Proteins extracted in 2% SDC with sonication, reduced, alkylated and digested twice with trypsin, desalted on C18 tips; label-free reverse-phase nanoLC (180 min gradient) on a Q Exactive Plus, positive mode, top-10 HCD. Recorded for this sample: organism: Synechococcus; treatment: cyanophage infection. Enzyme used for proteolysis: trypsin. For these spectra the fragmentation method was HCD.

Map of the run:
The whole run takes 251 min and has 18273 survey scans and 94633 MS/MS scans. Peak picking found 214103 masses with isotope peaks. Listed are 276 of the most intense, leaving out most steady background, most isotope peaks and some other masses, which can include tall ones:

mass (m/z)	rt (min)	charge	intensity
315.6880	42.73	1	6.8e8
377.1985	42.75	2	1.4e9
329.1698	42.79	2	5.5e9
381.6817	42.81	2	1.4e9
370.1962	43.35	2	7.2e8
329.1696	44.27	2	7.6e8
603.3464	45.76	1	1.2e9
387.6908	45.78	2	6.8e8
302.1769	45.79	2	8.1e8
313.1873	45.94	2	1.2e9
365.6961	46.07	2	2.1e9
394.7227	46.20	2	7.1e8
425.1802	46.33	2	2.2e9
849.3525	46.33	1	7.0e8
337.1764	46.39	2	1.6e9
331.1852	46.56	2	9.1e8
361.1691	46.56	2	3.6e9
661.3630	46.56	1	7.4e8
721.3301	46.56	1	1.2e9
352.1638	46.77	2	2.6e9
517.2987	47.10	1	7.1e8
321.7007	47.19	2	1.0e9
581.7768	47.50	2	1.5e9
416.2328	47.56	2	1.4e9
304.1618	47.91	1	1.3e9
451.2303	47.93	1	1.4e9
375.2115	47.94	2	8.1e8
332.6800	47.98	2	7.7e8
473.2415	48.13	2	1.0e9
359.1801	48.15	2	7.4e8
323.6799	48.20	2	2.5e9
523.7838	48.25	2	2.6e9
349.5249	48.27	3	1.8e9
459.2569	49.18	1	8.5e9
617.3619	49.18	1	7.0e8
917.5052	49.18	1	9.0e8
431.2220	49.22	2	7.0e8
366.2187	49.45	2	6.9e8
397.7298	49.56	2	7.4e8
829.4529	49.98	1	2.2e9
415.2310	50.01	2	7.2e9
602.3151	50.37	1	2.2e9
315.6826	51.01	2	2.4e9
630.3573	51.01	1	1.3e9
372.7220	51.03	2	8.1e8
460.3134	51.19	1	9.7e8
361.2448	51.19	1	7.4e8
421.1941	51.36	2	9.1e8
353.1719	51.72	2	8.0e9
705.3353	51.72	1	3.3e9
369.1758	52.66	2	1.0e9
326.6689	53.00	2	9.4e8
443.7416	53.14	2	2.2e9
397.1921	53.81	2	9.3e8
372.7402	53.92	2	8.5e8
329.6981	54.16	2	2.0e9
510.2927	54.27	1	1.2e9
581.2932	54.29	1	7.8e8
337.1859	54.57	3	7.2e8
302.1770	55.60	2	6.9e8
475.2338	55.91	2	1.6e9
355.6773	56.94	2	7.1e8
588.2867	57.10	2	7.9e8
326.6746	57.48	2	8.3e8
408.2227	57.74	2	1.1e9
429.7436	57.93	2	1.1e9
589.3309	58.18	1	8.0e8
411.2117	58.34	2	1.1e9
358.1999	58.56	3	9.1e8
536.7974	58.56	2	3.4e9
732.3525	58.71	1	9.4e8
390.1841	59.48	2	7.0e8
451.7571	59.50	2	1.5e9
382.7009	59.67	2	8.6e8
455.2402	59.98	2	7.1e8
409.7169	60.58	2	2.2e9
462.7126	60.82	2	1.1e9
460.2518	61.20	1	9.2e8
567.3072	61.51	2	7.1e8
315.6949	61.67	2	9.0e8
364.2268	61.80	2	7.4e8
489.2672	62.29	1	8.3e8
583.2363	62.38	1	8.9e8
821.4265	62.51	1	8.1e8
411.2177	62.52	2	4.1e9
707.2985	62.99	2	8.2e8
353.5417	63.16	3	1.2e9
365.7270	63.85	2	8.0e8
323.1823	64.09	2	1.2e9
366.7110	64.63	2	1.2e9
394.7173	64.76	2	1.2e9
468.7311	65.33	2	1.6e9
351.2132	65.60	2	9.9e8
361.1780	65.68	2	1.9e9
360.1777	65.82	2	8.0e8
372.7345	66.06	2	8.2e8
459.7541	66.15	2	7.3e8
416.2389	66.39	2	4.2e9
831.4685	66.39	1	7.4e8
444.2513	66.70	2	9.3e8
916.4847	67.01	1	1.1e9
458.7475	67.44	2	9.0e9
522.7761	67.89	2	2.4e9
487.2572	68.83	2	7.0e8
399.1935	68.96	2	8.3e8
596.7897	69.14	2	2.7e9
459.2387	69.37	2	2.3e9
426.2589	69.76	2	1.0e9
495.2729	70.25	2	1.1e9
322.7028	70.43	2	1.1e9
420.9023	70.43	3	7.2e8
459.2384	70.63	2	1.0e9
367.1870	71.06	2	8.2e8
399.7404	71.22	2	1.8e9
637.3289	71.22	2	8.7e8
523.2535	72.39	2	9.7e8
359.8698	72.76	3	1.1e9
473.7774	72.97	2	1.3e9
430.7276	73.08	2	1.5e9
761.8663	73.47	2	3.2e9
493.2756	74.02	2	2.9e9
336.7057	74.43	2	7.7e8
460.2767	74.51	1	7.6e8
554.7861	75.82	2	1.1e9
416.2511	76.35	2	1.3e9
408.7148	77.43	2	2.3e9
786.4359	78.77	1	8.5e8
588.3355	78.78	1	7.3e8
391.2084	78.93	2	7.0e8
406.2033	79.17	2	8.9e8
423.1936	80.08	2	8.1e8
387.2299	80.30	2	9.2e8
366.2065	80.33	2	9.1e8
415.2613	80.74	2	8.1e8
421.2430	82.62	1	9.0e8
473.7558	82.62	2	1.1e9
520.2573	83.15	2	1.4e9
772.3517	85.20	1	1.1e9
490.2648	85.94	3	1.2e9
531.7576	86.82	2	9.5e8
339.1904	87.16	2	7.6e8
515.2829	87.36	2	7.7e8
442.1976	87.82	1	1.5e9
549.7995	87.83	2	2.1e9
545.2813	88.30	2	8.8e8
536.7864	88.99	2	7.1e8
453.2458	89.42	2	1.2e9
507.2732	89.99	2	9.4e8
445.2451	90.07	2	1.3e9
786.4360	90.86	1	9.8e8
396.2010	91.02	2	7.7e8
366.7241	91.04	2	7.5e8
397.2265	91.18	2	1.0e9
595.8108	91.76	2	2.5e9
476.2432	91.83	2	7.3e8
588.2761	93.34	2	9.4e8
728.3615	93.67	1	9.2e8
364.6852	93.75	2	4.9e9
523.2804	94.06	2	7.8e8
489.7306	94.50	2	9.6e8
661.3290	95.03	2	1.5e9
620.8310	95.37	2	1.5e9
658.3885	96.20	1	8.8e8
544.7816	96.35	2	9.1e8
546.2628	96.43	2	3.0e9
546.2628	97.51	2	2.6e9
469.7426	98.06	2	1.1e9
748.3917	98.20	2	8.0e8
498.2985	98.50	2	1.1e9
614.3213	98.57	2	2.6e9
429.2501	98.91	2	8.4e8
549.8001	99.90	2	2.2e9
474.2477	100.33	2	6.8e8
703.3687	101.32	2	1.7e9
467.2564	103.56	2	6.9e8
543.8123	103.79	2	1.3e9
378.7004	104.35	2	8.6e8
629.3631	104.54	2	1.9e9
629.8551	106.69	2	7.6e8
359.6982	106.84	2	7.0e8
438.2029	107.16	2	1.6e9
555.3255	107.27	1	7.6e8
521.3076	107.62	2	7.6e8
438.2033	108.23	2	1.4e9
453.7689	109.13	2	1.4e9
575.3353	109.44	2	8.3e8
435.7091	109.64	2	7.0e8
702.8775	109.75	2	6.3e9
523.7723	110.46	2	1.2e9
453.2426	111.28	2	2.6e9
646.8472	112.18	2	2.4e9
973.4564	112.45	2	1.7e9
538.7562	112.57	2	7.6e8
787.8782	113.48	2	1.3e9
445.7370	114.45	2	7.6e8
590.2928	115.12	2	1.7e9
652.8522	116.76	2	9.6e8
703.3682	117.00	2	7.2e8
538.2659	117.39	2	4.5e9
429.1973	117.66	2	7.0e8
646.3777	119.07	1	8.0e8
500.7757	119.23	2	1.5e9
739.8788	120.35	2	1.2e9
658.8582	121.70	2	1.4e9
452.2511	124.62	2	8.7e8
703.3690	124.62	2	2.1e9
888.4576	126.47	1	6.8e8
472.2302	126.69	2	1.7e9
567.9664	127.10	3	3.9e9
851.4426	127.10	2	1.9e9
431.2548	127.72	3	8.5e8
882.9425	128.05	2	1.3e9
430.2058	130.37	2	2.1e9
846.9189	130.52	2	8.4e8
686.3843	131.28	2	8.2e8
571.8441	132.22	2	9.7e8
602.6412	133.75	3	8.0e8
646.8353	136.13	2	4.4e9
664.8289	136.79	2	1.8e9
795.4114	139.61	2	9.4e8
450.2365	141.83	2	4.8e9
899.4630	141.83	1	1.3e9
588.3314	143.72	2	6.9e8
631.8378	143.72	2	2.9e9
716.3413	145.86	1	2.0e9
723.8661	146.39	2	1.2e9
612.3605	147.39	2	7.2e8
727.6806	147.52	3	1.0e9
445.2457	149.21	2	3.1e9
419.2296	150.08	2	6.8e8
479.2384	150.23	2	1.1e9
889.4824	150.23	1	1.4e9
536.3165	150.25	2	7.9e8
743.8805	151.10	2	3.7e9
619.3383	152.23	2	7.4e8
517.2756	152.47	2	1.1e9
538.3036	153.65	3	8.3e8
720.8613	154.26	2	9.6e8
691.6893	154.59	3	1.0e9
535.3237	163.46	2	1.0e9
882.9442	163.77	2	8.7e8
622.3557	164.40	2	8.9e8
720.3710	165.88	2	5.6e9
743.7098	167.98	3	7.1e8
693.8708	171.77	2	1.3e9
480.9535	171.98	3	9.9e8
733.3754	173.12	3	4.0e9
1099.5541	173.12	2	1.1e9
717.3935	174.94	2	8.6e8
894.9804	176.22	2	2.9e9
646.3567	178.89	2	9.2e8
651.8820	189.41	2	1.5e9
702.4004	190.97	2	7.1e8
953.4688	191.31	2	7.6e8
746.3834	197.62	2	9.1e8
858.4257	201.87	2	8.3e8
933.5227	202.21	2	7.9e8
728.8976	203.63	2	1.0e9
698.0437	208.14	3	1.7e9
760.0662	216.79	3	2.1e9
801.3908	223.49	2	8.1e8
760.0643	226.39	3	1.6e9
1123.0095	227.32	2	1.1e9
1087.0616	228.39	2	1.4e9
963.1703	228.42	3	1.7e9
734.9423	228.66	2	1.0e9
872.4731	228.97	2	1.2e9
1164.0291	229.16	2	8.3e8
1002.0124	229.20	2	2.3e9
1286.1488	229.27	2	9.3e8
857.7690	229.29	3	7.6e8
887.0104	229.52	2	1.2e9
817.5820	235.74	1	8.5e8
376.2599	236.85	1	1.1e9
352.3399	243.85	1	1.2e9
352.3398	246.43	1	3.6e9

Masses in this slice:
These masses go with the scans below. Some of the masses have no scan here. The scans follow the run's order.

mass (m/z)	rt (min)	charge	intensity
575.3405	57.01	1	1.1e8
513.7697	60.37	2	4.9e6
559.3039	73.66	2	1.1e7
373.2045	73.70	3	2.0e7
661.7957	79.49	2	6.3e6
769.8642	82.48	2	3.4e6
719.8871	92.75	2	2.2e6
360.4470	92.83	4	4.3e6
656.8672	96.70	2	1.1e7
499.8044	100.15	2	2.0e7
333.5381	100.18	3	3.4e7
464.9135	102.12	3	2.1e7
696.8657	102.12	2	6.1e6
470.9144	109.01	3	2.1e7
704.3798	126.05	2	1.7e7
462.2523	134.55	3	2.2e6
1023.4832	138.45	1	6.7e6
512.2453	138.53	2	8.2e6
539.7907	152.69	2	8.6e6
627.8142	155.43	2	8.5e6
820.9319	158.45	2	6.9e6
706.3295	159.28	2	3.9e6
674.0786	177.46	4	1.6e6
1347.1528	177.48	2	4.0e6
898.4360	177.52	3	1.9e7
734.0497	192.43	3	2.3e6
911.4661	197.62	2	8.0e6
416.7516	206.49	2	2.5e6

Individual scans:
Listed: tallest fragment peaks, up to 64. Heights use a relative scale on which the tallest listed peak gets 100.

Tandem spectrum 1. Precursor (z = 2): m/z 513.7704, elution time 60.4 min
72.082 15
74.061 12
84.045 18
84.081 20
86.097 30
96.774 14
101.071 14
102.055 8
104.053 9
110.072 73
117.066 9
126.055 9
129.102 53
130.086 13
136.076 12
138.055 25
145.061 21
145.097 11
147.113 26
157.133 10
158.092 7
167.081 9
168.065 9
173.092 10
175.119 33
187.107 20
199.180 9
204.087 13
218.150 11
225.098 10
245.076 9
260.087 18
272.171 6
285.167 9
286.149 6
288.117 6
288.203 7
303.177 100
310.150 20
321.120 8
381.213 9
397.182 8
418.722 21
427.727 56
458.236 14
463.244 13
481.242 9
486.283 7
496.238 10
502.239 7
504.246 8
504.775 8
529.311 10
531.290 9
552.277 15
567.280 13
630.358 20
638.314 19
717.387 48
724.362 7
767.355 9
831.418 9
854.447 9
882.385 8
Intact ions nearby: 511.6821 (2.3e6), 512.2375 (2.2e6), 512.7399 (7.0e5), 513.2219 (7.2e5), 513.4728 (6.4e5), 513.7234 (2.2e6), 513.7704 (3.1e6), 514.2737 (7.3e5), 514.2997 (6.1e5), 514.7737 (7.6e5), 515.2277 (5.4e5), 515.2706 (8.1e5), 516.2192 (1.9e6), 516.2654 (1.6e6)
Match: not identified

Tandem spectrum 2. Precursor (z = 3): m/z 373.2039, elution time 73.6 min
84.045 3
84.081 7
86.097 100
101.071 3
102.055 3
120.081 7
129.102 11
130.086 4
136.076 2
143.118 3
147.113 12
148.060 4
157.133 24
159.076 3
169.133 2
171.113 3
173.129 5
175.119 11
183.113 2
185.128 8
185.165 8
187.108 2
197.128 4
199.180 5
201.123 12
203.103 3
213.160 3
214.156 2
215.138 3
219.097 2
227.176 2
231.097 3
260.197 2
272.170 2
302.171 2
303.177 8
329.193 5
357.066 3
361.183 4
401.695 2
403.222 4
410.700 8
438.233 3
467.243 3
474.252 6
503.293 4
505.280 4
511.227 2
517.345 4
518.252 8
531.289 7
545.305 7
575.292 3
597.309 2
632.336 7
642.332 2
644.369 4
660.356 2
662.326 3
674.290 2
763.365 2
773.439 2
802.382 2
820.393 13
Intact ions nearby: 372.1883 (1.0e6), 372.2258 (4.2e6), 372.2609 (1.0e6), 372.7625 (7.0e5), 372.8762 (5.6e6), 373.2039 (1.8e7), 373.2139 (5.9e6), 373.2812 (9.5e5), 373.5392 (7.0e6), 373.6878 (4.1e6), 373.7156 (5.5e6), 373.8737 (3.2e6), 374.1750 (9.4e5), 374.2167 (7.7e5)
Match: IAIGTSHGAYK
Match probability: 99%
Also possible: none
Identified fragments:
m/z 84.081: K-NH3 immonium
m/z 86.097: L/I immonium
m/z 129.102: y_1-H2O
m/z 130.086: y_1-NH3
m/z 136.076: Y immonium
m/z 143.118: IG-CO internal
m/z 147.113: y_1
m/z 157.133: a_2
m/z 159.076: GT internal
m/z 171.113: IG internal
m/z 185.128: b_2
m/z 401.695: y_8-H2O²⁺
m/z 410.700: y_8²⁺
m/z 438.233: y_4
m/z 467.243: y_9²⁺
m/z 575.292: y_5
m/z 662.326: y_6
m/z 763.365: y_7
m/z 802.382: y_8-H2O
m/z 820.393: y_8

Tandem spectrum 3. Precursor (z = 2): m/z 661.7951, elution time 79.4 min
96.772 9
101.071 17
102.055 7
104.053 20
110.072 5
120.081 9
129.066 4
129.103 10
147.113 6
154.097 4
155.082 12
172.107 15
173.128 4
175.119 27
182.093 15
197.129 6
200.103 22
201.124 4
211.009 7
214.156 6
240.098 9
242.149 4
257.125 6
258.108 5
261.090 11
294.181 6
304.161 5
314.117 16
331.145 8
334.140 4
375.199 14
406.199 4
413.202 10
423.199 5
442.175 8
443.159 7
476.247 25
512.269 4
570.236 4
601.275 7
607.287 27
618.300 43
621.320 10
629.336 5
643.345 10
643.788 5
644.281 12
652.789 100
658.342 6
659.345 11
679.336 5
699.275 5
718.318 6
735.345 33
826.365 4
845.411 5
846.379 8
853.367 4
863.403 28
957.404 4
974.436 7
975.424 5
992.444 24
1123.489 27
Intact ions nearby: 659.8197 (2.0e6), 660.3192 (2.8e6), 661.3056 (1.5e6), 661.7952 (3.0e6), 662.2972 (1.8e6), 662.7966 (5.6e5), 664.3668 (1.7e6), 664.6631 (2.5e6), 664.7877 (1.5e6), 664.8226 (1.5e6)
Match: QAMEQQMTAER
Match probability: 99%
Also possible: none
Identified fragments:
m/z 101.071: a_1
m/z 102.055: E immonium
m/z 104.053: M immonium
m/z 172.107: a_2
m/z 175.119: y_1
m/z 182.093: b_2-H2O
m/z 200.103: b_2
m/z 240.098: EQ-H2O internal
m/z 257.125: QQ internal
m/z 258.108: EQ internal
m/z 261.090: ME internal
m/z 304.161: y_2
m/z 314.117: b_3-NH3
m/z 331.145: b_3
m/z 375.199: y_3
m/z 423.199: y_7-H2O²⁺
m/z 442.175: b_4-H2O
m/z 443.159: b_4-NH3
m/z 476.247: y_4
m/z 570.236: b_5-H2O
m/z 607.287: y_5
m/z 652.789: prec-H2O²⁺
m/z 699.275: b_6-NH3
m/z 718.318: y_6-NH3
m/z 735.345: y_6
m/z 846.379: y_7-NH3
m/z 863.403: y_7
m/z 974.436: y_8-H2O
m/z 975.424: y_8-NH3
m/z 992.444: y_8
m/z 1123.489: y_9

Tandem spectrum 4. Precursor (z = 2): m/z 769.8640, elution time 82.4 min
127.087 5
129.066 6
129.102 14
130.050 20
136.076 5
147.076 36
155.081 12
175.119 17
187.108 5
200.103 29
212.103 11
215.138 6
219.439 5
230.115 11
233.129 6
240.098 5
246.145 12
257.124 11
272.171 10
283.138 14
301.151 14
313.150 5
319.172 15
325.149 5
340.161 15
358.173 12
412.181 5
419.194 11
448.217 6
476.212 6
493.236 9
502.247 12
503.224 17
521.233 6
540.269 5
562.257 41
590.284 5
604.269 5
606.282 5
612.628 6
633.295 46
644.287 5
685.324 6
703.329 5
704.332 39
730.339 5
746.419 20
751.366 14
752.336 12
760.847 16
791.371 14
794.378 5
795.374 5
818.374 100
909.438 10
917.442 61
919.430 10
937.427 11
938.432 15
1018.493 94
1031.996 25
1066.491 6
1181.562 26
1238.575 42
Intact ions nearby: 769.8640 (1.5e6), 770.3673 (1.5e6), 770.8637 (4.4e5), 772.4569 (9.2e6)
Match: AGATGYTVNAAGGEGSR
Match probability: 99%
Also possible: none
Identified fragments:
m/z 129.066: b_2
m/z 136.076: Y immonium
m/z 175.119: y_1
m/z 200.103: b_3
m/z 212.103: GAT-H2O internal
m/z 230.115: GAT internal
m/z 257.124: NAA internal
m/z 283.138: b_4-H2O
m/z 301.151: b_4
m/z 319.172: y_3
m/z 340.161: b_5-H2O
m/z 358.173: b_5
m/z 448.217: y_4
m/z 503.224: b_6-H2O
m/z 521.233: b_6
m/z 562.257: y_6
m/z 604.269: b_7-H2O
m/z 633.295: y_7
m/z 704.332: y_8
m/z 818.374: y_9
m/z 917.442: y_10
m/z 1018.493: y_11
m/z 1181.562: y_12
m/z 1238.575: y_13

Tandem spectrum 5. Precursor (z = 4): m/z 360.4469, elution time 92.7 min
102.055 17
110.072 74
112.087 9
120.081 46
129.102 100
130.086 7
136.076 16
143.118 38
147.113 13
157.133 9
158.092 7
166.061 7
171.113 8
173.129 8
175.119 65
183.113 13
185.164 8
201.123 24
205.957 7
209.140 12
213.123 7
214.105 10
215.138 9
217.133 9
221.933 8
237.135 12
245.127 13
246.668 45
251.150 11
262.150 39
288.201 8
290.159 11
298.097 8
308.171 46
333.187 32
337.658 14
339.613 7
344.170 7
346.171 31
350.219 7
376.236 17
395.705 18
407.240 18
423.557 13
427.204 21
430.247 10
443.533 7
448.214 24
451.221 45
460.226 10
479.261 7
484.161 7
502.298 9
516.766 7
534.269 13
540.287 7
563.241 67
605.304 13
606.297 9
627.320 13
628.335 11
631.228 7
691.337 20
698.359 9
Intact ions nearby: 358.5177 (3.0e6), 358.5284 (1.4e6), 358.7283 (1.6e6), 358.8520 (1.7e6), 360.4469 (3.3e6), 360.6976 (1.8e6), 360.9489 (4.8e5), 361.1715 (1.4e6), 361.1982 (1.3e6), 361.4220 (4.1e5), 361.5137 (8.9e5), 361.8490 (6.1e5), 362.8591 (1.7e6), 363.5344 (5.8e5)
Match: GIHVLEVKDDASR
Match probability: 99%
Also possible: none
Identified fragments:
m/z 102.055: E immonium
m/z 110.072: H immonium
m/z 112.087: R-NH3 immonium
m/z 143.118: a_2
m/z 158.092: y_1-NH3
m/z 171.113: b_2
m/z 175.119: y_1
m/z 209.140: HV-CO internal
m/z 237.135: HV internal
m/z 245.127: y_2-NH3
m/z 251.150: IH internal
m/z 262.150: y_2
m/z 290.159: b_3-H2O
m/z 308.171: b_3
m/z 333.187: y_3
m/z 337.658: y_6-NH3²⁺
m/z 346.171: y_6²⁺
m/z 350.219: IHV internal
m/z 395.705: y_7²⁺
m/z 407.240: b_4
m/z 423.557: y_11³⁺
m/z 448.214: y_4
m/z 451.221: y_8-H2O²⁺
m/z 460.226: y_8²⁺
m/z 479.261: HVLE internal
m/z 516.766: y_9²⁺
m/z 563.241: y_5
m/z 691.337: y_6

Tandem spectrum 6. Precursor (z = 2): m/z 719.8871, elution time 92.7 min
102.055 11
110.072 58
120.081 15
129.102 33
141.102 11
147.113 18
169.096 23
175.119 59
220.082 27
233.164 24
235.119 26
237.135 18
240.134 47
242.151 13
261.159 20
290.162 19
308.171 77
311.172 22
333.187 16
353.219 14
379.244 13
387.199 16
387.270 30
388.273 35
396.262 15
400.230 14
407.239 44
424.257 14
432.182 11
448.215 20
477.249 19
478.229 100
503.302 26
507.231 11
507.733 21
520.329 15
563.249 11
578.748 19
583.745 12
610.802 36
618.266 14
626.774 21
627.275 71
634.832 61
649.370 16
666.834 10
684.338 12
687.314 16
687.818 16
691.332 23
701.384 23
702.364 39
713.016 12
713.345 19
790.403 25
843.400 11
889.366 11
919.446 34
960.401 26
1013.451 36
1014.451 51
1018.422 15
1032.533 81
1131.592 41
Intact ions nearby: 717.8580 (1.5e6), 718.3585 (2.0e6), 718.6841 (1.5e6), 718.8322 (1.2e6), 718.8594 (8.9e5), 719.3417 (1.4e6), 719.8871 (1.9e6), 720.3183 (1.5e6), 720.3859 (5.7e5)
Same neutral mass as scan 5, in a different charge state and at about the same time. Recurring here: scan 5's b_3, b_4, y_1, y_3, y_4, y_5 and y_6.
Match: GIHVLEVKDDASR
Match probability: 99%
Also possible: none
Identified fragments:
m/z 102.055: E immonium
m/z 110.072: H immonium
m/z 175.119: y_1
m/z 290.162: b_3-H2O
m/z 308.171: b_3
m/z 333.187: y_3
m/z 379.244: a_4
m/z 407.239: b_4
m/z 448.215: y_4
m/z 520.329: b_5
m/z 563.249: y_5
m/z 634.832: y_11²⁺
m/z 649.370: b_6
m/z 691.332: y_6
m/z 790.403: y_7
m/z 919.446: y_8
m/z 1032.533: y_9
m/z 1131.592: y_10

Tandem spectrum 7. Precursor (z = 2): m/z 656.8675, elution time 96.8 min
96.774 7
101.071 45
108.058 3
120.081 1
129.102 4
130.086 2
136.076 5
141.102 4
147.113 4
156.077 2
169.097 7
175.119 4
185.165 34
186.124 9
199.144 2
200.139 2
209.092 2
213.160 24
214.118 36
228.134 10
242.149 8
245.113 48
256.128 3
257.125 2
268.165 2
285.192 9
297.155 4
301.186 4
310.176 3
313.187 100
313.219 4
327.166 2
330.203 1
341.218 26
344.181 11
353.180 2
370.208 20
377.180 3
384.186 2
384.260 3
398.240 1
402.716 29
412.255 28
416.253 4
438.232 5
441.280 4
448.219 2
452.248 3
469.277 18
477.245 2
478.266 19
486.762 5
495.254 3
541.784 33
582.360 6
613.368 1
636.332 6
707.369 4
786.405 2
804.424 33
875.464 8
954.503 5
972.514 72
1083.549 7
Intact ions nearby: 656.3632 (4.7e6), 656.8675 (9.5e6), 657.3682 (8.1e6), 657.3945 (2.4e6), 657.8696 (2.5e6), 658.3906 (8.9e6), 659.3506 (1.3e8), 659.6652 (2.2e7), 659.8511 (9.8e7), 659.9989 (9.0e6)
Match: LVQPAPAGTPAYK
Match probability: 99%
Also possible: none
Identified fragments:
m/z 101.071: Q immonium
m/z 129.102: y_1-H2O
m/z 130.086: y_1-NH3
m/z 136.076: Y immonium
m/z 141.102: PA-CO internal
m/z 147.113: y_1
m/z 169.097: PA internal
m/z 185.165: a_2
m/z 200.139: VQ-CO internal
m/z 213.160: b_2
m/z 228.134: VQ internal
m/z 256.128: GTP internal
m/z 297.155: QPA internal
m/z 310.176: y_2
m/z 313.219: a_3
m/z 327.166: PAGT internal
m/z 341.218: b_3
m/z 402.716: y_8²⁺
m/z 438.232: y_9²⁺
m/z 478.266: y_4
m/z 486.762: y_10²⁺
m/z 495.254: PAPAGT internal
m/z 541.784: y_11-H2O²⁺
m/z 636.332: y_6
m/z 707.369: y_7
m/z 804.424: y_8
m/z 875.464: y_9
m/z 954.503: y_10-H2O
m/z 972.514: y_10
m/z 1083.549: y_11-NH3

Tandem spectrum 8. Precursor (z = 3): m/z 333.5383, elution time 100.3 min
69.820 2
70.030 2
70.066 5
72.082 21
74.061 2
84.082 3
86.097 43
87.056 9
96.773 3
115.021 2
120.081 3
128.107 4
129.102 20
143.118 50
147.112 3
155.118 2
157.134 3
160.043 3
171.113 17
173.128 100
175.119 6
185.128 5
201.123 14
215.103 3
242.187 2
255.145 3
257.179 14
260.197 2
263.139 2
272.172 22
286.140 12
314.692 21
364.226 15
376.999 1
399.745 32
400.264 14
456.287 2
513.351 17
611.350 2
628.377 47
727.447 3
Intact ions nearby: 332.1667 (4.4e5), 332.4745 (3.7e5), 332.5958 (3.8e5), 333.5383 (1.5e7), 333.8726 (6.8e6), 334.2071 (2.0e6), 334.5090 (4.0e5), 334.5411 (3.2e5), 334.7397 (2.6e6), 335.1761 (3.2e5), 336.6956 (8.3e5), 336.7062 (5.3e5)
Match: AVLSDLRPK
Match probability: 95%
Also possible: none
Identified fragments:
m/z 70.066: P immonium
m/z 72.082: V immonium
m/z 74.061: y_1²⁺
m/z 84.082: K-NH3 immonium
m/z 86.097: L/I immonium
m/z 129.102: y_1-H2O
m/z 143.118: a_2
m/z 147.112: y_1
m/z 171.113: b_2
m/z 173.128: LS-CO internal
m/z 201.123: LS internal
m/z 257.179: y_4²⁺
m/z 314.692: y_5²⁺
m/z 400.264: y_3
m/z 513.351: y_4
m/z 611.350: y_5-NH3
m/z 628.377: y_5

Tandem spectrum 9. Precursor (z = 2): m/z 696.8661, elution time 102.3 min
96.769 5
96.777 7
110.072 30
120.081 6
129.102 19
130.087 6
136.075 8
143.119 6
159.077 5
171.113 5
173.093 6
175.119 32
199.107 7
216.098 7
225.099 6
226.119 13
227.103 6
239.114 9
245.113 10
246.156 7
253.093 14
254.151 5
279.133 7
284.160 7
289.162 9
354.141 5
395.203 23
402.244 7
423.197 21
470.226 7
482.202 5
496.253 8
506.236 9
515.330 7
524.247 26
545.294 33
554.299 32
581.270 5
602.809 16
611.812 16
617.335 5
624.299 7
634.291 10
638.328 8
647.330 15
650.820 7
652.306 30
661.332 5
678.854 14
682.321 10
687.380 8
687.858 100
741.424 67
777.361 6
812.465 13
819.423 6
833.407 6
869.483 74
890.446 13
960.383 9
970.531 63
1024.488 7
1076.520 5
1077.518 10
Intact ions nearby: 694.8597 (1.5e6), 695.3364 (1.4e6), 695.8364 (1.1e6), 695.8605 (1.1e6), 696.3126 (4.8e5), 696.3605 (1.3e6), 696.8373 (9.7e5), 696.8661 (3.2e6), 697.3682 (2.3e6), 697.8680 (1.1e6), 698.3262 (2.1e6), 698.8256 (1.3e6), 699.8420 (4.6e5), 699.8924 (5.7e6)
Match: VADHTGAPEILGGR
Match probability: 99%
Also possible: none
Identified fragments:
m/z 110.072: H immonium
m/z 143.119: a_2
m/z 159.077: TG internal
m/z 171.113: b_2
m/z 175.119: y_1
m/z 199.107: PE-CO internal
m/z 225.099: DH-CO internal
m/z 226.119: GAP internal
m/z 227.103: PE internal
m/z 239.114: HT internal
m/z 253.093: DH internal
m/z 289.162: y_3
m/z 354.141: DHT internal
m/z 395.203: a_4
m/z 402.244: y_4
m/z 423.197: b_4
m/z 496.253: a_5
m/z 506.236: b_5-H2O
m/z 515.330: y_5
m/z 524.247: b_5
m/z 545.294: y_11-H2O²⁺
m/z 554.299: y_11²⁺
m/z 581.270: b_6
m/z 602.809: y_12-H2O²⁺
m/z 611.812: y_12²⁺
m/z 634.291: b_7-H2O
m/z 638.328: y_13-H2O²⁺
m/z 647.330: y_13²⁺
m/z 652.306: b_7
m/z 687.858: prec-H2O²⁺
m/z 741.424: y_7
m/z 812.465: y_8
m/z 869.483: y_9
m/z 970.531: y_10

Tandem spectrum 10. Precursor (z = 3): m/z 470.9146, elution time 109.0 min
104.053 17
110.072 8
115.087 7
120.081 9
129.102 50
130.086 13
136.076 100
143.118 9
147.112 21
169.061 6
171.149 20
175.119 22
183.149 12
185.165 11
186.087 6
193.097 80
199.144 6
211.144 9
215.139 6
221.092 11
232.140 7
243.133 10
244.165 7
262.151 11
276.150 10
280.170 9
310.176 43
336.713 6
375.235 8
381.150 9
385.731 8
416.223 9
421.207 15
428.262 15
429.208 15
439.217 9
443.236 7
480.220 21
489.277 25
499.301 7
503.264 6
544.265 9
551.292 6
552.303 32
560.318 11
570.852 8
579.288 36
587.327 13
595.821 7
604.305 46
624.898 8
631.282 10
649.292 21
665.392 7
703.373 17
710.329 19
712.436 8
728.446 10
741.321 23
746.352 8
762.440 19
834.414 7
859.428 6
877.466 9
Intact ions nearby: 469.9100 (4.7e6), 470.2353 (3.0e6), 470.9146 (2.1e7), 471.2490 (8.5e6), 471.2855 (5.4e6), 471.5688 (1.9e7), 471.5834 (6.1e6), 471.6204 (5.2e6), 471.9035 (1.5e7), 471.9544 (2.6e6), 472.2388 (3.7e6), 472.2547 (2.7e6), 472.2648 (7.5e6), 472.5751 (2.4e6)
Match: GYGQKDPLIEYK
Match probability: 65%
Also possible: GYGQKDPLLEYK (confidence 35%)
Mass alone cannot separate the I and L versions.
Identified fragments, assuming the first:
m/z 129.102: y_1-H2O
m/z 130.086: y_1-NH3
m/z 136.076: Y immonium
m/z 147.112: y_1
m/z 183.149: PL-CO internal
m/z 186.087: GQ internal
m/z 193.097: a_2
m/z 211.144: PL internal
m/z 215.139: IE-CO internal
m/z 221.092: b_2
m/z 243.133: IE internal
m/z 310.176: y_2
m/z 421.207: y_3-H2O
m/z 429.208: GQKD internal
m/z 439.217: y_3
m/z 551.292: b_10²⁺
m/z 552.303: y_4
m/z 595.821: y_10²⁺
m/z 631.282: b_6-H2O
m/z 649.292: b_6
m/z 665.392: y_5
m/z 746.352: b_7
m/z 762.440: y_6
m/z 859.428: b_8
m/z 877.466: y_7

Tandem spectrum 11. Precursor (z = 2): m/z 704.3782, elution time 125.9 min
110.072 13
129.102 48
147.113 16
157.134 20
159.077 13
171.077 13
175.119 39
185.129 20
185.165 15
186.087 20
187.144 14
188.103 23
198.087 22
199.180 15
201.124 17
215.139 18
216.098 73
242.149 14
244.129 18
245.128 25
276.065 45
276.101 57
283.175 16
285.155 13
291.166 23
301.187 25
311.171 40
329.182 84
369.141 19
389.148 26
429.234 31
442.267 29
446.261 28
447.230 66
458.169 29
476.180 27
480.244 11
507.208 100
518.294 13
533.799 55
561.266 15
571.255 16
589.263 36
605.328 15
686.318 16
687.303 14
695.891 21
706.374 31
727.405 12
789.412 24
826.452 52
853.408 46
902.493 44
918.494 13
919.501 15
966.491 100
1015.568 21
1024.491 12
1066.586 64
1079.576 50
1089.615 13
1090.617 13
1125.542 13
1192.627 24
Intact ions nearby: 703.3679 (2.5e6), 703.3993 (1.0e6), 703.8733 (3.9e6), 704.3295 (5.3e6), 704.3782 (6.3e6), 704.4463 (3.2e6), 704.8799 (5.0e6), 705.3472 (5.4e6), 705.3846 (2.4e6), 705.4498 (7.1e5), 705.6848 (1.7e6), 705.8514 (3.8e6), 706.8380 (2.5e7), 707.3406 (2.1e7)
Match: NTLIIM[+15.9949]TSNIGSK
Match probability: 50%
Also possible: NTLLIM[+15.9949]TSNIGSK (confidence 50%)
Mass alone cannot separate the I and L versions.
Identified fragments, assuming the first:
m/z 129.102: y_1-H2O
m/z 147.113: y_1
m/z 188.103: a_2
m/z 198.087: b_2-H2O
m/z 216.098: b_2
m/z 285.155: NIG internal
m/z 291.166: y_3
m/z 301.187: a_3
m/z 311.171: b_3-H2O
m/z 329.182: b_3
m/z 442.267: b_4
m/z 518.294: y_5
m/z 605.328: y_6
m/z 706.374: y_7
m/z 789.412: y_8-CH4SO
m/z 853.408: y_8
m/z 902.493: y_9-CH4SO
m/z 966.491: y_9
m/z 1079.576: y_10

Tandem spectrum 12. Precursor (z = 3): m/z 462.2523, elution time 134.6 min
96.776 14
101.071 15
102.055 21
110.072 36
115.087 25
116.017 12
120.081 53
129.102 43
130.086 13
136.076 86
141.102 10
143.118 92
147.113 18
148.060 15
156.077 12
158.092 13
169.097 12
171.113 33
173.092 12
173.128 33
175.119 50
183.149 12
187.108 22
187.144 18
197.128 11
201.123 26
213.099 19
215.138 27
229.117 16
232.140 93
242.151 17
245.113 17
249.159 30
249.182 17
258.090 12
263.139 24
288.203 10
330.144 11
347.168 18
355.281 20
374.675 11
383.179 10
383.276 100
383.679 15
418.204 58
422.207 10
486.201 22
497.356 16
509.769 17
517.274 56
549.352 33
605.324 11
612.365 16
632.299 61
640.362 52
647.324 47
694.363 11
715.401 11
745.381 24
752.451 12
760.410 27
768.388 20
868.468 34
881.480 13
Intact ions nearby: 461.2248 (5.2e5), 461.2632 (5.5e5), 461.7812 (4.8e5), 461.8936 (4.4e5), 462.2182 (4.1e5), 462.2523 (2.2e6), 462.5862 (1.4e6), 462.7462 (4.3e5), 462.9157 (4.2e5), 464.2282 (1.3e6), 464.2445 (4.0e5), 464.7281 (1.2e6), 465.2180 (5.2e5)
Match: RIIPC[+57.0215]LDVADGR
Match probability: 99%
Also possible: none
Identified fragments:
m/z 158.092: y_1-NH3
m/z 175.119: y_1
m/z 232.140: y_2
m/z 330.144: y_3-NH3
m/z 347.168: y_3
m/z 355.281: a_3
m/z 383.276: b_3
m/z 418.204: y_4
m/z 486.201: PC[+57.0215]LD internal
m/z 517.274: y_5
m/z 612.365: a_5
m/z 632.299: y_6
m/z 640.362: b_5
m/z 745.381: y_7
m/z 868.468: b_7

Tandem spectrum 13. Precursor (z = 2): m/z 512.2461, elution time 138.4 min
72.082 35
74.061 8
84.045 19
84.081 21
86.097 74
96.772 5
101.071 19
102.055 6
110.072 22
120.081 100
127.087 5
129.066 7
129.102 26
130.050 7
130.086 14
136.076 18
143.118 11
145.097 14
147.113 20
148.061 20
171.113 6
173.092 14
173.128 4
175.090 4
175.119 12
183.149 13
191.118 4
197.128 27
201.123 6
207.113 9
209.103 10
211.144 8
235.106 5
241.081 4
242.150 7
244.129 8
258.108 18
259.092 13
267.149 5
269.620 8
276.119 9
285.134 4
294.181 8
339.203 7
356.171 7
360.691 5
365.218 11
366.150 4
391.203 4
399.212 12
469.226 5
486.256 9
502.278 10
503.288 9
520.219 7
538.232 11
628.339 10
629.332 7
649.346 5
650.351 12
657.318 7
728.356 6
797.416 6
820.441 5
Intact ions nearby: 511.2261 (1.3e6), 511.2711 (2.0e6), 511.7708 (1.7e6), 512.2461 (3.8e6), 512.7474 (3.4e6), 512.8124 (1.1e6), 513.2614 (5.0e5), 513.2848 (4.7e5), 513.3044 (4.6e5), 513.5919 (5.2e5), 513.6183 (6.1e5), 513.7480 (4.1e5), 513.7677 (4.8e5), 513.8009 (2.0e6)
Match: TAAFM[+15.9949]PLQE
Match probability: 99%
Also possible: none
Identified fragments:
m/z 74.061: a_1
m/z 84.045: E-H2O immonium
m/z 86.097: L/I immonium
m/z 101.071: Q immonium
m/z 102.055: E immonium
m/z 120.081: F immonium
m/z 130.050: y_1-H2O
m/z 145.097: a_2
m/z 148.061: y_1
m/z 173.092: b_2
m/z 244.129: b_3
m/z 258.108: y_2-H2O
m/z 259.092: y_2-NH3
m/z 276.119: y_2
m/z 339.203: PLQ internal
m/z 366.150: AFM[+15.9949] internal
m/z 469.226: y_4-NH3
m/z 486.256: y_4
m/z 520.219: b_5-H2O
m/z 538.232: b_5

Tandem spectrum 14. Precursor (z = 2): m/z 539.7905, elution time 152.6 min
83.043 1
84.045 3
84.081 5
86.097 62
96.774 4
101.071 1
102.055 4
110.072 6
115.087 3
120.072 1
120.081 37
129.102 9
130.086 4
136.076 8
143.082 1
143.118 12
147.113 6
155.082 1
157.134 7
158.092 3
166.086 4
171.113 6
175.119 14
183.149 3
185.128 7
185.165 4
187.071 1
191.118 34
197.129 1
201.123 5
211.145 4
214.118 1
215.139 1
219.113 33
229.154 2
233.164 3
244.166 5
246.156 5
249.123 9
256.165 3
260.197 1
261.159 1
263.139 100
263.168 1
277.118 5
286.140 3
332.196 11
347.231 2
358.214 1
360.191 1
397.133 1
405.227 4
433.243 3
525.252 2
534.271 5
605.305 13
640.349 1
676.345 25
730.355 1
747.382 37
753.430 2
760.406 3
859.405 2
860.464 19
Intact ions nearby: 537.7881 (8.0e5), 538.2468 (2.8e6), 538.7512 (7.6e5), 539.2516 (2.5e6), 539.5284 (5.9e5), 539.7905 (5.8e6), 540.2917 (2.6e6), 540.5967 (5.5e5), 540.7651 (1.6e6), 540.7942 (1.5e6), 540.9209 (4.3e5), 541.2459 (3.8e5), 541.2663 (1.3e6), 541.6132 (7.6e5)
Match: AFIAAAEVMR
Match probability: 99%
Also possible: none
Identified fragments:
m/z 84.045: E-H2O immonium
m/z 86.097: L/I immonium
m/z 102.055: E immonium
m/z 115.087: AA-CO internal
m/z 120.081: F immonium
m/z 143.082: AA internal
m/z 157.134: IA-CO internal
m/z 158.092: y_1-NH3
m/z 175.119: y_1
m/z 185.128: IA internal
m/z 191.118: a_2
m/z 214.118: AAA internal
m/z 219.113: b_2
m/z 233.164: FI-CO internal
m/z 256.165: IAA internal
m/z 261.159: FI internal
m/z 332.196: b_3
m/z 405.227: y_3
m/z 534.271: y_4
m/z 605.305: y_5
m/z 676.345: y_6
m/z 730.355: y_7-NH3
m/z 747.382: y_7
m/z 860.464: y_8

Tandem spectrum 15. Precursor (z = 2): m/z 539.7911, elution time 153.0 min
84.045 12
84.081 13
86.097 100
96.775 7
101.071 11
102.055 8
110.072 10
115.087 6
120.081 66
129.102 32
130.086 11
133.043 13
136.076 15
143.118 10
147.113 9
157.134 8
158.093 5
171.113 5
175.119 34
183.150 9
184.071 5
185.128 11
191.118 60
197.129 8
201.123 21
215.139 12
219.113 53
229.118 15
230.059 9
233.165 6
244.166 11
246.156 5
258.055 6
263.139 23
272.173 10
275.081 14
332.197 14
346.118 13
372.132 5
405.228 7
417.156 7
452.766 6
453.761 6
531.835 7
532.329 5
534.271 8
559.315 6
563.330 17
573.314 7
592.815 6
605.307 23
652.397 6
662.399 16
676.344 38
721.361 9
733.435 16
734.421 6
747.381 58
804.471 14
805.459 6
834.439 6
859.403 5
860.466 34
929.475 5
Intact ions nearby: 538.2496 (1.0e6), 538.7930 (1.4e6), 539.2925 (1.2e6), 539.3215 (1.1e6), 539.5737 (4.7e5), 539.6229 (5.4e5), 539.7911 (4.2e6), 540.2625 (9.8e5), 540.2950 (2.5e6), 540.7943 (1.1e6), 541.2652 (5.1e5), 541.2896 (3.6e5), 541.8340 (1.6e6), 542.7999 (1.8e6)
Same precursor as scan 14 and at about the same time. Shared peaks include that scan's b_3, y_1, y_3, y_4, y_5, y_6, y_7 and y_8.
Match: AFIAAAEVMR
Match probability: 99%
Also possible: none
Identified fragments:
m/z 84.045: E-H2O immonium
m/z 86.097: L/I immonium
m/z 102.055: E immonium
m/z 120.081: F immonium
m/z 157.134: IA-CO internal
m/z 158.093: y_1-NH3
m/z 175.119: y_1
m/z 185.128: IA internal
m/z 191.118: a_2
m/z 201.123: EV-CO internal
m/z 219.113: b_2
m/z 229.118: EV internal
m/z 332.197: b_3
m/z 405.228: y_3
m/z 534.271: y_4
m/z 605.307: y_5
m/z 676.344: y_6
m/z 747.381: y_7
m/z 860.466: y_8

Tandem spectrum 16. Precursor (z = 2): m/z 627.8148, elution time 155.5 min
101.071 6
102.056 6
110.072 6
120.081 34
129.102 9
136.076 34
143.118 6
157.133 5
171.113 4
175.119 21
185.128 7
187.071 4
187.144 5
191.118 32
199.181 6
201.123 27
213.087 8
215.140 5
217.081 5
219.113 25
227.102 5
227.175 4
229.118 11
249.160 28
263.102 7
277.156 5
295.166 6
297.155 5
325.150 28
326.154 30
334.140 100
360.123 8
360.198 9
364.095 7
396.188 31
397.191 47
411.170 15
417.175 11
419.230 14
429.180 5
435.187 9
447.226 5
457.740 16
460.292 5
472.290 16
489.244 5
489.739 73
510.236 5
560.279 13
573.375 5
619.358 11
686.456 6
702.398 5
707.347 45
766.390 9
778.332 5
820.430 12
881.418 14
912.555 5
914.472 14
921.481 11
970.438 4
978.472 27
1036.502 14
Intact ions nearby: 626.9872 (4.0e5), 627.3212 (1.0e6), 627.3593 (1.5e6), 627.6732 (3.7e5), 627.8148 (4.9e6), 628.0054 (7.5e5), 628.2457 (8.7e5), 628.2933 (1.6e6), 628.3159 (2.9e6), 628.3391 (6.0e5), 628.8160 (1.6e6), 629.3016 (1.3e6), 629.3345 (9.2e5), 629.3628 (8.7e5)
Match: AFDTIFAEGQR
Match probability: 90%
Also possible: none
Identified fragments:
m/z 101.071: Q immonium
m/z 102.056: E immonium
m/z 120.081: F immonium
m/z 175.119: y_1
m/z 191.118: a_2
m/z 219.113: b_2
m/z 334.140: b_3
m/z 360.198: y_3
m/z 417.175: b_4-H2O
m/z 435.187: b_4
m/z 489.244: y_4
m/z 560.279: y_5
m/z 707.347: y_6
m/z 820.430: y_7
m/z 921.481: y_8
m/z 1036.502: y_9

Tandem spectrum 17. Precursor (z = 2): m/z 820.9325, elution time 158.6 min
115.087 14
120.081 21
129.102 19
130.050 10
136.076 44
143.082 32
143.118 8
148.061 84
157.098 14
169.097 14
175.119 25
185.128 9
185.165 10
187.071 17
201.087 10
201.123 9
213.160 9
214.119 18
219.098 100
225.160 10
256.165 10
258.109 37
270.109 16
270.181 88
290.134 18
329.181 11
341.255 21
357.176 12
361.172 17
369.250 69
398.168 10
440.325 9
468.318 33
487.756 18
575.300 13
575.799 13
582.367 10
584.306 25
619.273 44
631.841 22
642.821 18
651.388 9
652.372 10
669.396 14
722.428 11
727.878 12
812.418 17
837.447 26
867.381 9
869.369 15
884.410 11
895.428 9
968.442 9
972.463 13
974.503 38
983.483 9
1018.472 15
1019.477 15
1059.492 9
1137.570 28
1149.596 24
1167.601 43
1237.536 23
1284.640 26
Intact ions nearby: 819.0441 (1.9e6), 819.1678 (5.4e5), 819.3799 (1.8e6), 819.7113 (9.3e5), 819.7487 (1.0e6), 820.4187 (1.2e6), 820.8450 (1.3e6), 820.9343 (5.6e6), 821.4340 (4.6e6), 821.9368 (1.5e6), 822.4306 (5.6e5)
Match: GVIVVNSPEGNTIAAAE
Match probability: 75%
Also possible: GVLVVNSPEGNTIAAAE (confidence 25%)
Mass alone cannot separate the I and L versions.
Identified fragments, assuming the first:
m/z 115.087: AA-CO internal
m/z 129.102: a_2
m/z 130.050: y_1-H2O
m/z 143.082: AA internal
m/z 148.061: y_1
m/z 157.098: b_2
m/z 185.128: IA internal
m/z 185.165: VI-CO internal
m/z 187.071: EG internal
m/z 201.087: y_2-H2O
m/z 213.160: VI internal
m/z 214.119: VN internal
m/z 219.098: y_2
m/z 256.165: IAA internal
m/z 270.181: b_3
m/z 290.134: y_3
m/z 329.181: NTI internal
m/z 341.255: a_4
m/z 361.172: y_4
m/z 369.250: b_4
m/z 398.168: PEGN internal
m/z 440.325: a_5
m/z 468.318: b_5
m/z 575.300: y_6
m/z 582.367: b_6
m/z 651.388: b_7-H2O
m/z 652.372: b_7-NH3
m/z 669.396: b_7
m/z 812.418: prec-NH3²⁺
m/z 972.463: y_10
m/z 1059.492: y_11
m/z 1149.596: b_12-H2O
m/z 1167.601: b_12

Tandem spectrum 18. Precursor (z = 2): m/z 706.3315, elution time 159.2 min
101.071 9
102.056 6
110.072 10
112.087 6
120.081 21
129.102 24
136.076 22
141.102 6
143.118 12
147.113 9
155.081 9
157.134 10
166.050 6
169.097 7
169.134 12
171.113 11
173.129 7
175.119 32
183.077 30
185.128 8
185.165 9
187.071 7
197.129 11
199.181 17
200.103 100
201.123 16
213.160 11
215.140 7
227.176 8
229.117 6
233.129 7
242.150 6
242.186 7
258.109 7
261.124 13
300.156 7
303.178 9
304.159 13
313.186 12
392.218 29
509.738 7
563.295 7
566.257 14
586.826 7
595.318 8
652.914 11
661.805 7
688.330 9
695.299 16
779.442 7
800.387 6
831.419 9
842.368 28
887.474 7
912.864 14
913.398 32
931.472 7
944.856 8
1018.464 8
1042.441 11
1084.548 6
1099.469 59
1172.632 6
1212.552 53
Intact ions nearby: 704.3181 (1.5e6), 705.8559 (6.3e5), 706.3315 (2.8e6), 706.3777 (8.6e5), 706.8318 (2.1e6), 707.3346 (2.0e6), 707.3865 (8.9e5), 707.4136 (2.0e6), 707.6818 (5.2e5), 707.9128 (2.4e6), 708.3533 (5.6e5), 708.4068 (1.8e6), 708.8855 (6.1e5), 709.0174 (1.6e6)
Match: AQLGEAFEFDRE
Match probability: 99%
Also possible: none
Identified fragments:
m/z 101.071: Q immonium
m/z 102.056: E immonium
m/z 112.087: R-NH3 immonium
m/z 120.081: F immonium
m/z 143.118: LG-CO internal
m/z 171.113: LG internal
m/z 183.077: b_2-NH3
m/z 187.071: GE internal
m/z 200.103: b_2
m/z 242.150: QL internal
m/z 258.109: GEA internal
m/z 300.156: LGE internal
m/z 304.159: y_2
m/z 313.186: b_3
m/z 566.257: y_4
m/z 661.805: y_11-H2O²⁺
m/z 695.299: y_5
m/z 842.368: y_6
m/z 913.398: y_7
m/z 1042.441: y_8
m/z 1099.469: y_9
m/z 1212.552: y_10

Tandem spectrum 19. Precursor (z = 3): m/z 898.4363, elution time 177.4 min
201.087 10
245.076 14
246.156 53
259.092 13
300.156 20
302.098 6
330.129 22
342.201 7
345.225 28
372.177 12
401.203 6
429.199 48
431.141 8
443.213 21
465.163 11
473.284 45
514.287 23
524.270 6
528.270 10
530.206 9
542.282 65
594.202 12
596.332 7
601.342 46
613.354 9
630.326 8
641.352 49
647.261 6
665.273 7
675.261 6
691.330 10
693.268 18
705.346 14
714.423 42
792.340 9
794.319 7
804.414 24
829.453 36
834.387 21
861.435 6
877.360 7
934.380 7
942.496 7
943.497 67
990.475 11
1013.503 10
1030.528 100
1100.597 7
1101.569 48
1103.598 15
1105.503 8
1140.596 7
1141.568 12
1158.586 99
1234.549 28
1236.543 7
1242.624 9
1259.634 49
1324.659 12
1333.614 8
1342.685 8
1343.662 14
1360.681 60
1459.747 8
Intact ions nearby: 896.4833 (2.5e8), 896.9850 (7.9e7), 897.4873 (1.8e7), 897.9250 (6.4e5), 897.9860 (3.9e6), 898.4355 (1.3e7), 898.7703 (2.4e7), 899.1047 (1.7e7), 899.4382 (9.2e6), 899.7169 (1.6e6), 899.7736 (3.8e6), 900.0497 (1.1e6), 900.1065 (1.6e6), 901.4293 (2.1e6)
Match: VAEEIVYGEDEVTTGASNDLQQVAR
Match probability: 99%
Also possible: none
Identified fragments:
m/z 201.087: AE internal
m/z 245.076: ED internal
m/z 246.156: y_2
m/z 259.092: EE internal
m/z 300.156: b_3
m/z 302.098: GED internal
m/z 330.129: AEE internal
m/z 342.201: EIV internal
m/z 345.225: y_3
m/z 372.177: EEI internal
m/z 401.203: a_4
m/z 429.199: b_4
m/z 431.141: GEDE internal
m/z 443.213: AEEI internal
m/z 465.163: YGED internal
m/z 473.284: y_4
m/z 514.287: a_5
m/z 524.270: b_5-H2O
m/z 542.282: b_5
m/z 601.342: y_5
m/z 613.354: a_6
m/z 630.326: y_12²⁺
m/z 641.352: b_6
m/z 714.423: y_6
m/z 804.414: b_7
m/z 829.453: y_7
m/z 861.435: b_8
m/z 943.497: y_8
m/z 990.475: b_9
m/z 1013.503: y_9-NH3
m/z 1030.528: y_9
m/z 1101.569: y_10
m/z 1105.503: b_10
m/z 1141.568: y_11-NH3
m/z 1158.586: y_11
m/z 1234.549: b_11
m/z 1259.634: y_12
m/z 1333.614: b_12
m/z 1343.662: y_13-NH3
m/z 1360.681: y_13
m/z 1459.747: y_14

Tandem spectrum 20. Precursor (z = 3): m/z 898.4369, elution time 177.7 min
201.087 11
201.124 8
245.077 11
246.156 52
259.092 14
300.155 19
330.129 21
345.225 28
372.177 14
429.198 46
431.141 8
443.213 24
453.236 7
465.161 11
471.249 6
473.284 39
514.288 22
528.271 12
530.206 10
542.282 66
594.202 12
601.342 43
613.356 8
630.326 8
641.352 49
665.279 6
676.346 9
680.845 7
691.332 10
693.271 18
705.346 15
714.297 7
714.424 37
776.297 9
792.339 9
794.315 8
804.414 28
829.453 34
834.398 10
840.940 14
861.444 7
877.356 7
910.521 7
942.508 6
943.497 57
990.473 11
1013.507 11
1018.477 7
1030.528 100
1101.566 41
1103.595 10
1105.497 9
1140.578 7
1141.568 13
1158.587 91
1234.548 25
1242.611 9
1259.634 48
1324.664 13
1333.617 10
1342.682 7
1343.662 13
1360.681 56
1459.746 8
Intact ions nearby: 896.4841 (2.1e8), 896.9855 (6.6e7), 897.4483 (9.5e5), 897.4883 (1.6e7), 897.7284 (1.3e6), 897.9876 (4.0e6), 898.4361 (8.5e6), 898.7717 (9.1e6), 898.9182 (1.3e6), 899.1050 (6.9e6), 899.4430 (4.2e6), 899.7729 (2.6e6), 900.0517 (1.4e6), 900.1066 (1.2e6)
The same precursor as scan 19 and at about the same time. Recurring here: that scan's y_8, y_9, y_10, y_11, y_12, y_12²⁺, y_13 and y_14.
Match: VAEEIVYGEDEVTTGASNDLQQVAR
Match probability: 99%
Also possible: none
Identified fragments:
m/z 201.087: AE internal
m/z 201.124: VT internal
m/z 245.077: ED internal
m/z 246.156: y_2
m/z 259.092: EE internal
m/z 300.155: b_3
m/z 330.129: AEE internal
m/z 345.225: y_3
m/z 372.177: EEI internal
m/z 429.198: b_4
m/z 431.141: GEDE internal
m/z 443.213: AEEI internal
m/z 465.161: YGED internal
m/z 471.249: EEIV internal
m/z 473.284: y_4
m/z 514.288: a_5
m/z 542.282: b_5
m/z 601.342: y_5
m/z 613.356: a_6
m/z 630.326: y_12²⁺
m/z 641.352: b_6
m/z 680.845: y_13²⁺
m/z 714.424: y_6
m/z 804.414: b_7
m/z 829.453: y_7
m/z 861.444: b_8
m/z 943.497: y_8
m/z 990.473: b_9
m/z 1013.507: y_9-NH3
m/z 1030.528: y_9
m/z 1101.566: y_10
m/z 1105.497: b_10
m/z 1140.578: y_11-H2O
m/z 1141.568: y_11-NH3
m/z 1158.587: y_11
m/z 1234.548: b_11
m/z 1242.611: y_12-NH3
m/z 1259.634: y_12
m/z 1333.617: b_12
m/z 1342.682: y_13-H2O
m/z 1343.662: y_13-NH3
m/z 1360.681: y_13
m/z 1459.746: y_14

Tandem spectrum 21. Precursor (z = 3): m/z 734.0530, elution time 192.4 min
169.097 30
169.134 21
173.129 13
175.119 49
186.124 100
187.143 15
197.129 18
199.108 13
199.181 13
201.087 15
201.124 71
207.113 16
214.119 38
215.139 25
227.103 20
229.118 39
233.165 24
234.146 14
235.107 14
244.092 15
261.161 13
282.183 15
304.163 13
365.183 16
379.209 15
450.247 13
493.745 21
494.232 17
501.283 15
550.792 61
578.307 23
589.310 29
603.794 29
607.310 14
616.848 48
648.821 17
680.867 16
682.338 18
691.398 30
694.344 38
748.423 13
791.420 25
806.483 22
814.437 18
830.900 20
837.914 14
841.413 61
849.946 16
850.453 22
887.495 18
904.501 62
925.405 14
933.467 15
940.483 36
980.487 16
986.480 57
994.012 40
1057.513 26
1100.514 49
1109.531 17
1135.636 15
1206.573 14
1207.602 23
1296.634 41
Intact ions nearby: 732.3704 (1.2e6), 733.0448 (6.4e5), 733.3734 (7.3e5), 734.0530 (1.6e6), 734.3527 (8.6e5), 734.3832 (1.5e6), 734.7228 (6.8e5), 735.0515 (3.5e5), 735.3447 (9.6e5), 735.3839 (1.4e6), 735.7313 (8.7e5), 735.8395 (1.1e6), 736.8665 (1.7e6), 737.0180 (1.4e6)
Match: NVAQLHQLPVC[+57.0215]VFSLEMSK
Match probability: 90%
Also possible: none
Identified fragments:
m/z 186.124: a_2
m/z 214.119: b_2
m/z 234.146: y_2
m/z 304.163: y_5²⁺
m/z 365.183: y_3
m/z 379.209: QLH internal
m/z 450.247: AQLH internal
m/z 494.232: y_4
m/z 501.283: b_9²⁺
m/z 607.310: y_5
m/z 648.821: y_11²⁺
m/z 694.344: y_6
m/z 791.420: b_7
m/z 837.914: y_14²⁺
m/z 841.413: y_7
m/z 904.501: b_8
m/z 940.483: y_8
m/z 994.012: y_17²⁺
m/z 1100.514: y_9
m/z 1296.634: y_11

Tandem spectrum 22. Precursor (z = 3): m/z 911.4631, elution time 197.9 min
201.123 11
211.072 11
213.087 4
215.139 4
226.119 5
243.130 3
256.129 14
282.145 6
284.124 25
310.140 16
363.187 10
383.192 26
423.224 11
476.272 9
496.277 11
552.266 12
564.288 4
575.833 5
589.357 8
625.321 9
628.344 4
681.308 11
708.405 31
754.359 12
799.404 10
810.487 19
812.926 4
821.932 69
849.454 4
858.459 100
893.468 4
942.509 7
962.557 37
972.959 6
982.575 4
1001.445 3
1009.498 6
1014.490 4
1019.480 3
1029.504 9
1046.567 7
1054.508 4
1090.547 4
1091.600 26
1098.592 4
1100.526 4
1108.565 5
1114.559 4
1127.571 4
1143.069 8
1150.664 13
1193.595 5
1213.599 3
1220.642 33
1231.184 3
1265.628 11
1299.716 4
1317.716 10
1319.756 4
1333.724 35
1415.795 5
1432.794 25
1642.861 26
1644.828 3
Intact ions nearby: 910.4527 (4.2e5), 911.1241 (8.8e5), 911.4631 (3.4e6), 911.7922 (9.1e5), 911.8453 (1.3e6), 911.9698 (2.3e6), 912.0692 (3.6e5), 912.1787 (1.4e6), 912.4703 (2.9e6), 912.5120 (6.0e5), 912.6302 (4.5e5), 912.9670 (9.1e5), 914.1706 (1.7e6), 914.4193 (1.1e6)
Match: SIGSTGGLLNSAETEEKYAITWSSTK with an M+2 precursor
Match probability: 85%
Also possible: none
Identified fragments:
m/z 201.123: b_2
m/z 893.468: y_8
m/z 972.959: y_17²⁺
m/z 1029.504: y_18²⁺
m/z 1114.559: y_20²⁺
m/z 1143.069: y_21²⁺
m/z 1193.595: y_22²⁺
m/z 1265.628: y_24²⁺

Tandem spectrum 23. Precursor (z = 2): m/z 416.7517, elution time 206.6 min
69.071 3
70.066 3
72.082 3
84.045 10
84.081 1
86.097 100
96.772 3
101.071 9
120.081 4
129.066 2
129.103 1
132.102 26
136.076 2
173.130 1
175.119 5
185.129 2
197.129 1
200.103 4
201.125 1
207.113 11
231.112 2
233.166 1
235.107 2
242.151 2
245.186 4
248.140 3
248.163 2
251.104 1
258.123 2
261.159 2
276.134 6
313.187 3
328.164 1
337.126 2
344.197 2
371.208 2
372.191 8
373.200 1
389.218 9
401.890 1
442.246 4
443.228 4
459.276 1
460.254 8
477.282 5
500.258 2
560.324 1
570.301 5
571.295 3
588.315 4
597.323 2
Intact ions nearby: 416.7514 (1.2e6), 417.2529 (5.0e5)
Match: QFLAQIL
Match probability: 80%
Also possible: none
Identified fragments:
m/z 84.045: Q-NH3 immonium
m/z 86.097: L/I immonium
m/z 101.071: a_1
m/z 120.081: F immonium
m/z 132.102: y_1
m/z 185.129: LA internal
m/z 200.103: AQ internal
m/z 233.166: FL-CO internal
m/z 242.151: QI internal
m/z 245.186: y_2
m/z 248.140: a_2
m/z 258.123: b_2-H2O
m/z 261.159: FL internal
m/z 276.134: b_2
m/z 313.187: LAQ internal
m/z 371.208: b_3-H2O
m/z 372.191: b_3-NH3
m/z 389.218: b_3
m/z 442.246: b_4-H2O
m/z 443.228: b_4-NH3
m/z 460.254: b_4
m/z 560.324: a_5
m/z 570.301: b_5-H2O
m/z 588.315: b_5

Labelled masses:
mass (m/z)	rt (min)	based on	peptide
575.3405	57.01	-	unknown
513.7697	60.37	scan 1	unknown
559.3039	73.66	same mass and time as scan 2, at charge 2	IAIGTSHGAYK
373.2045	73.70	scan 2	IAIGTSHGAYK
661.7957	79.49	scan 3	QAMEQQMTAER
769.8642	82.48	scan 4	AGATGYTVNAAGGEGSR
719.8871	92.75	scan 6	GIHVLEVKDDASR
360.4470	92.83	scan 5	GIHVLEVKDDASR
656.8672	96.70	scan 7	LVQPAPAGTPAYK
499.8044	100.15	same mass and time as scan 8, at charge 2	AVLSDLRPK
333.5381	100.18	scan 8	AVLSDLRPK
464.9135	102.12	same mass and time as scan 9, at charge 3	VADHTGAPEILGGR
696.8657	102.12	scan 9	VADHTGAPEILGGR
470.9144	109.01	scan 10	GYGQKDPLIEYK (I or L uncertain)
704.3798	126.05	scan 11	NTLIIM[+15.9949]TSNIGSK (I or L uncertain)
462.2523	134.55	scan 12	RIIPC[+57.0215]LDVADGR
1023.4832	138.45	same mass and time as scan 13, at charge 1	TAAFM[+15.9949]PLQE
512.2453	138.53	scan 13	TAAFM[+15.9949]PLQE
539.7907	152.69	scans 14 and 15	AFIAAAEVMR
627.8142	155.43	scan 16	AFDTIFAEGQR
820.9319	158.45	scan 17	GVIVVNSPEGNTIAAAE (I or L uncertain)
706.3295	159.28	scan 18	AQLGEAFEFDRE
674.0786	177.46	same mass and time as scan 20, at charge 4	VAEEIVYGEDEVTTGASNDLQQVAR
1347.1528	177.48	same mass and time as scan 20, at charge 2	VAEEIVYGEDEVTTGASNDLQQVAR
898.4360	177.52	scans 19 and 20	VAEEIVYGEDEVTTGASNDLQQVAR
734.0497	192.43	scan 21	NVAQLHQLPVC[+57.0215]VFSLEMSK
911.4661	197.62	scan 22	SIGSTGGLLNSAETEEKYAITWSSTK with an M+2 precursor
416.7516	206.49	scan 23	QFLAQIL (uncertain)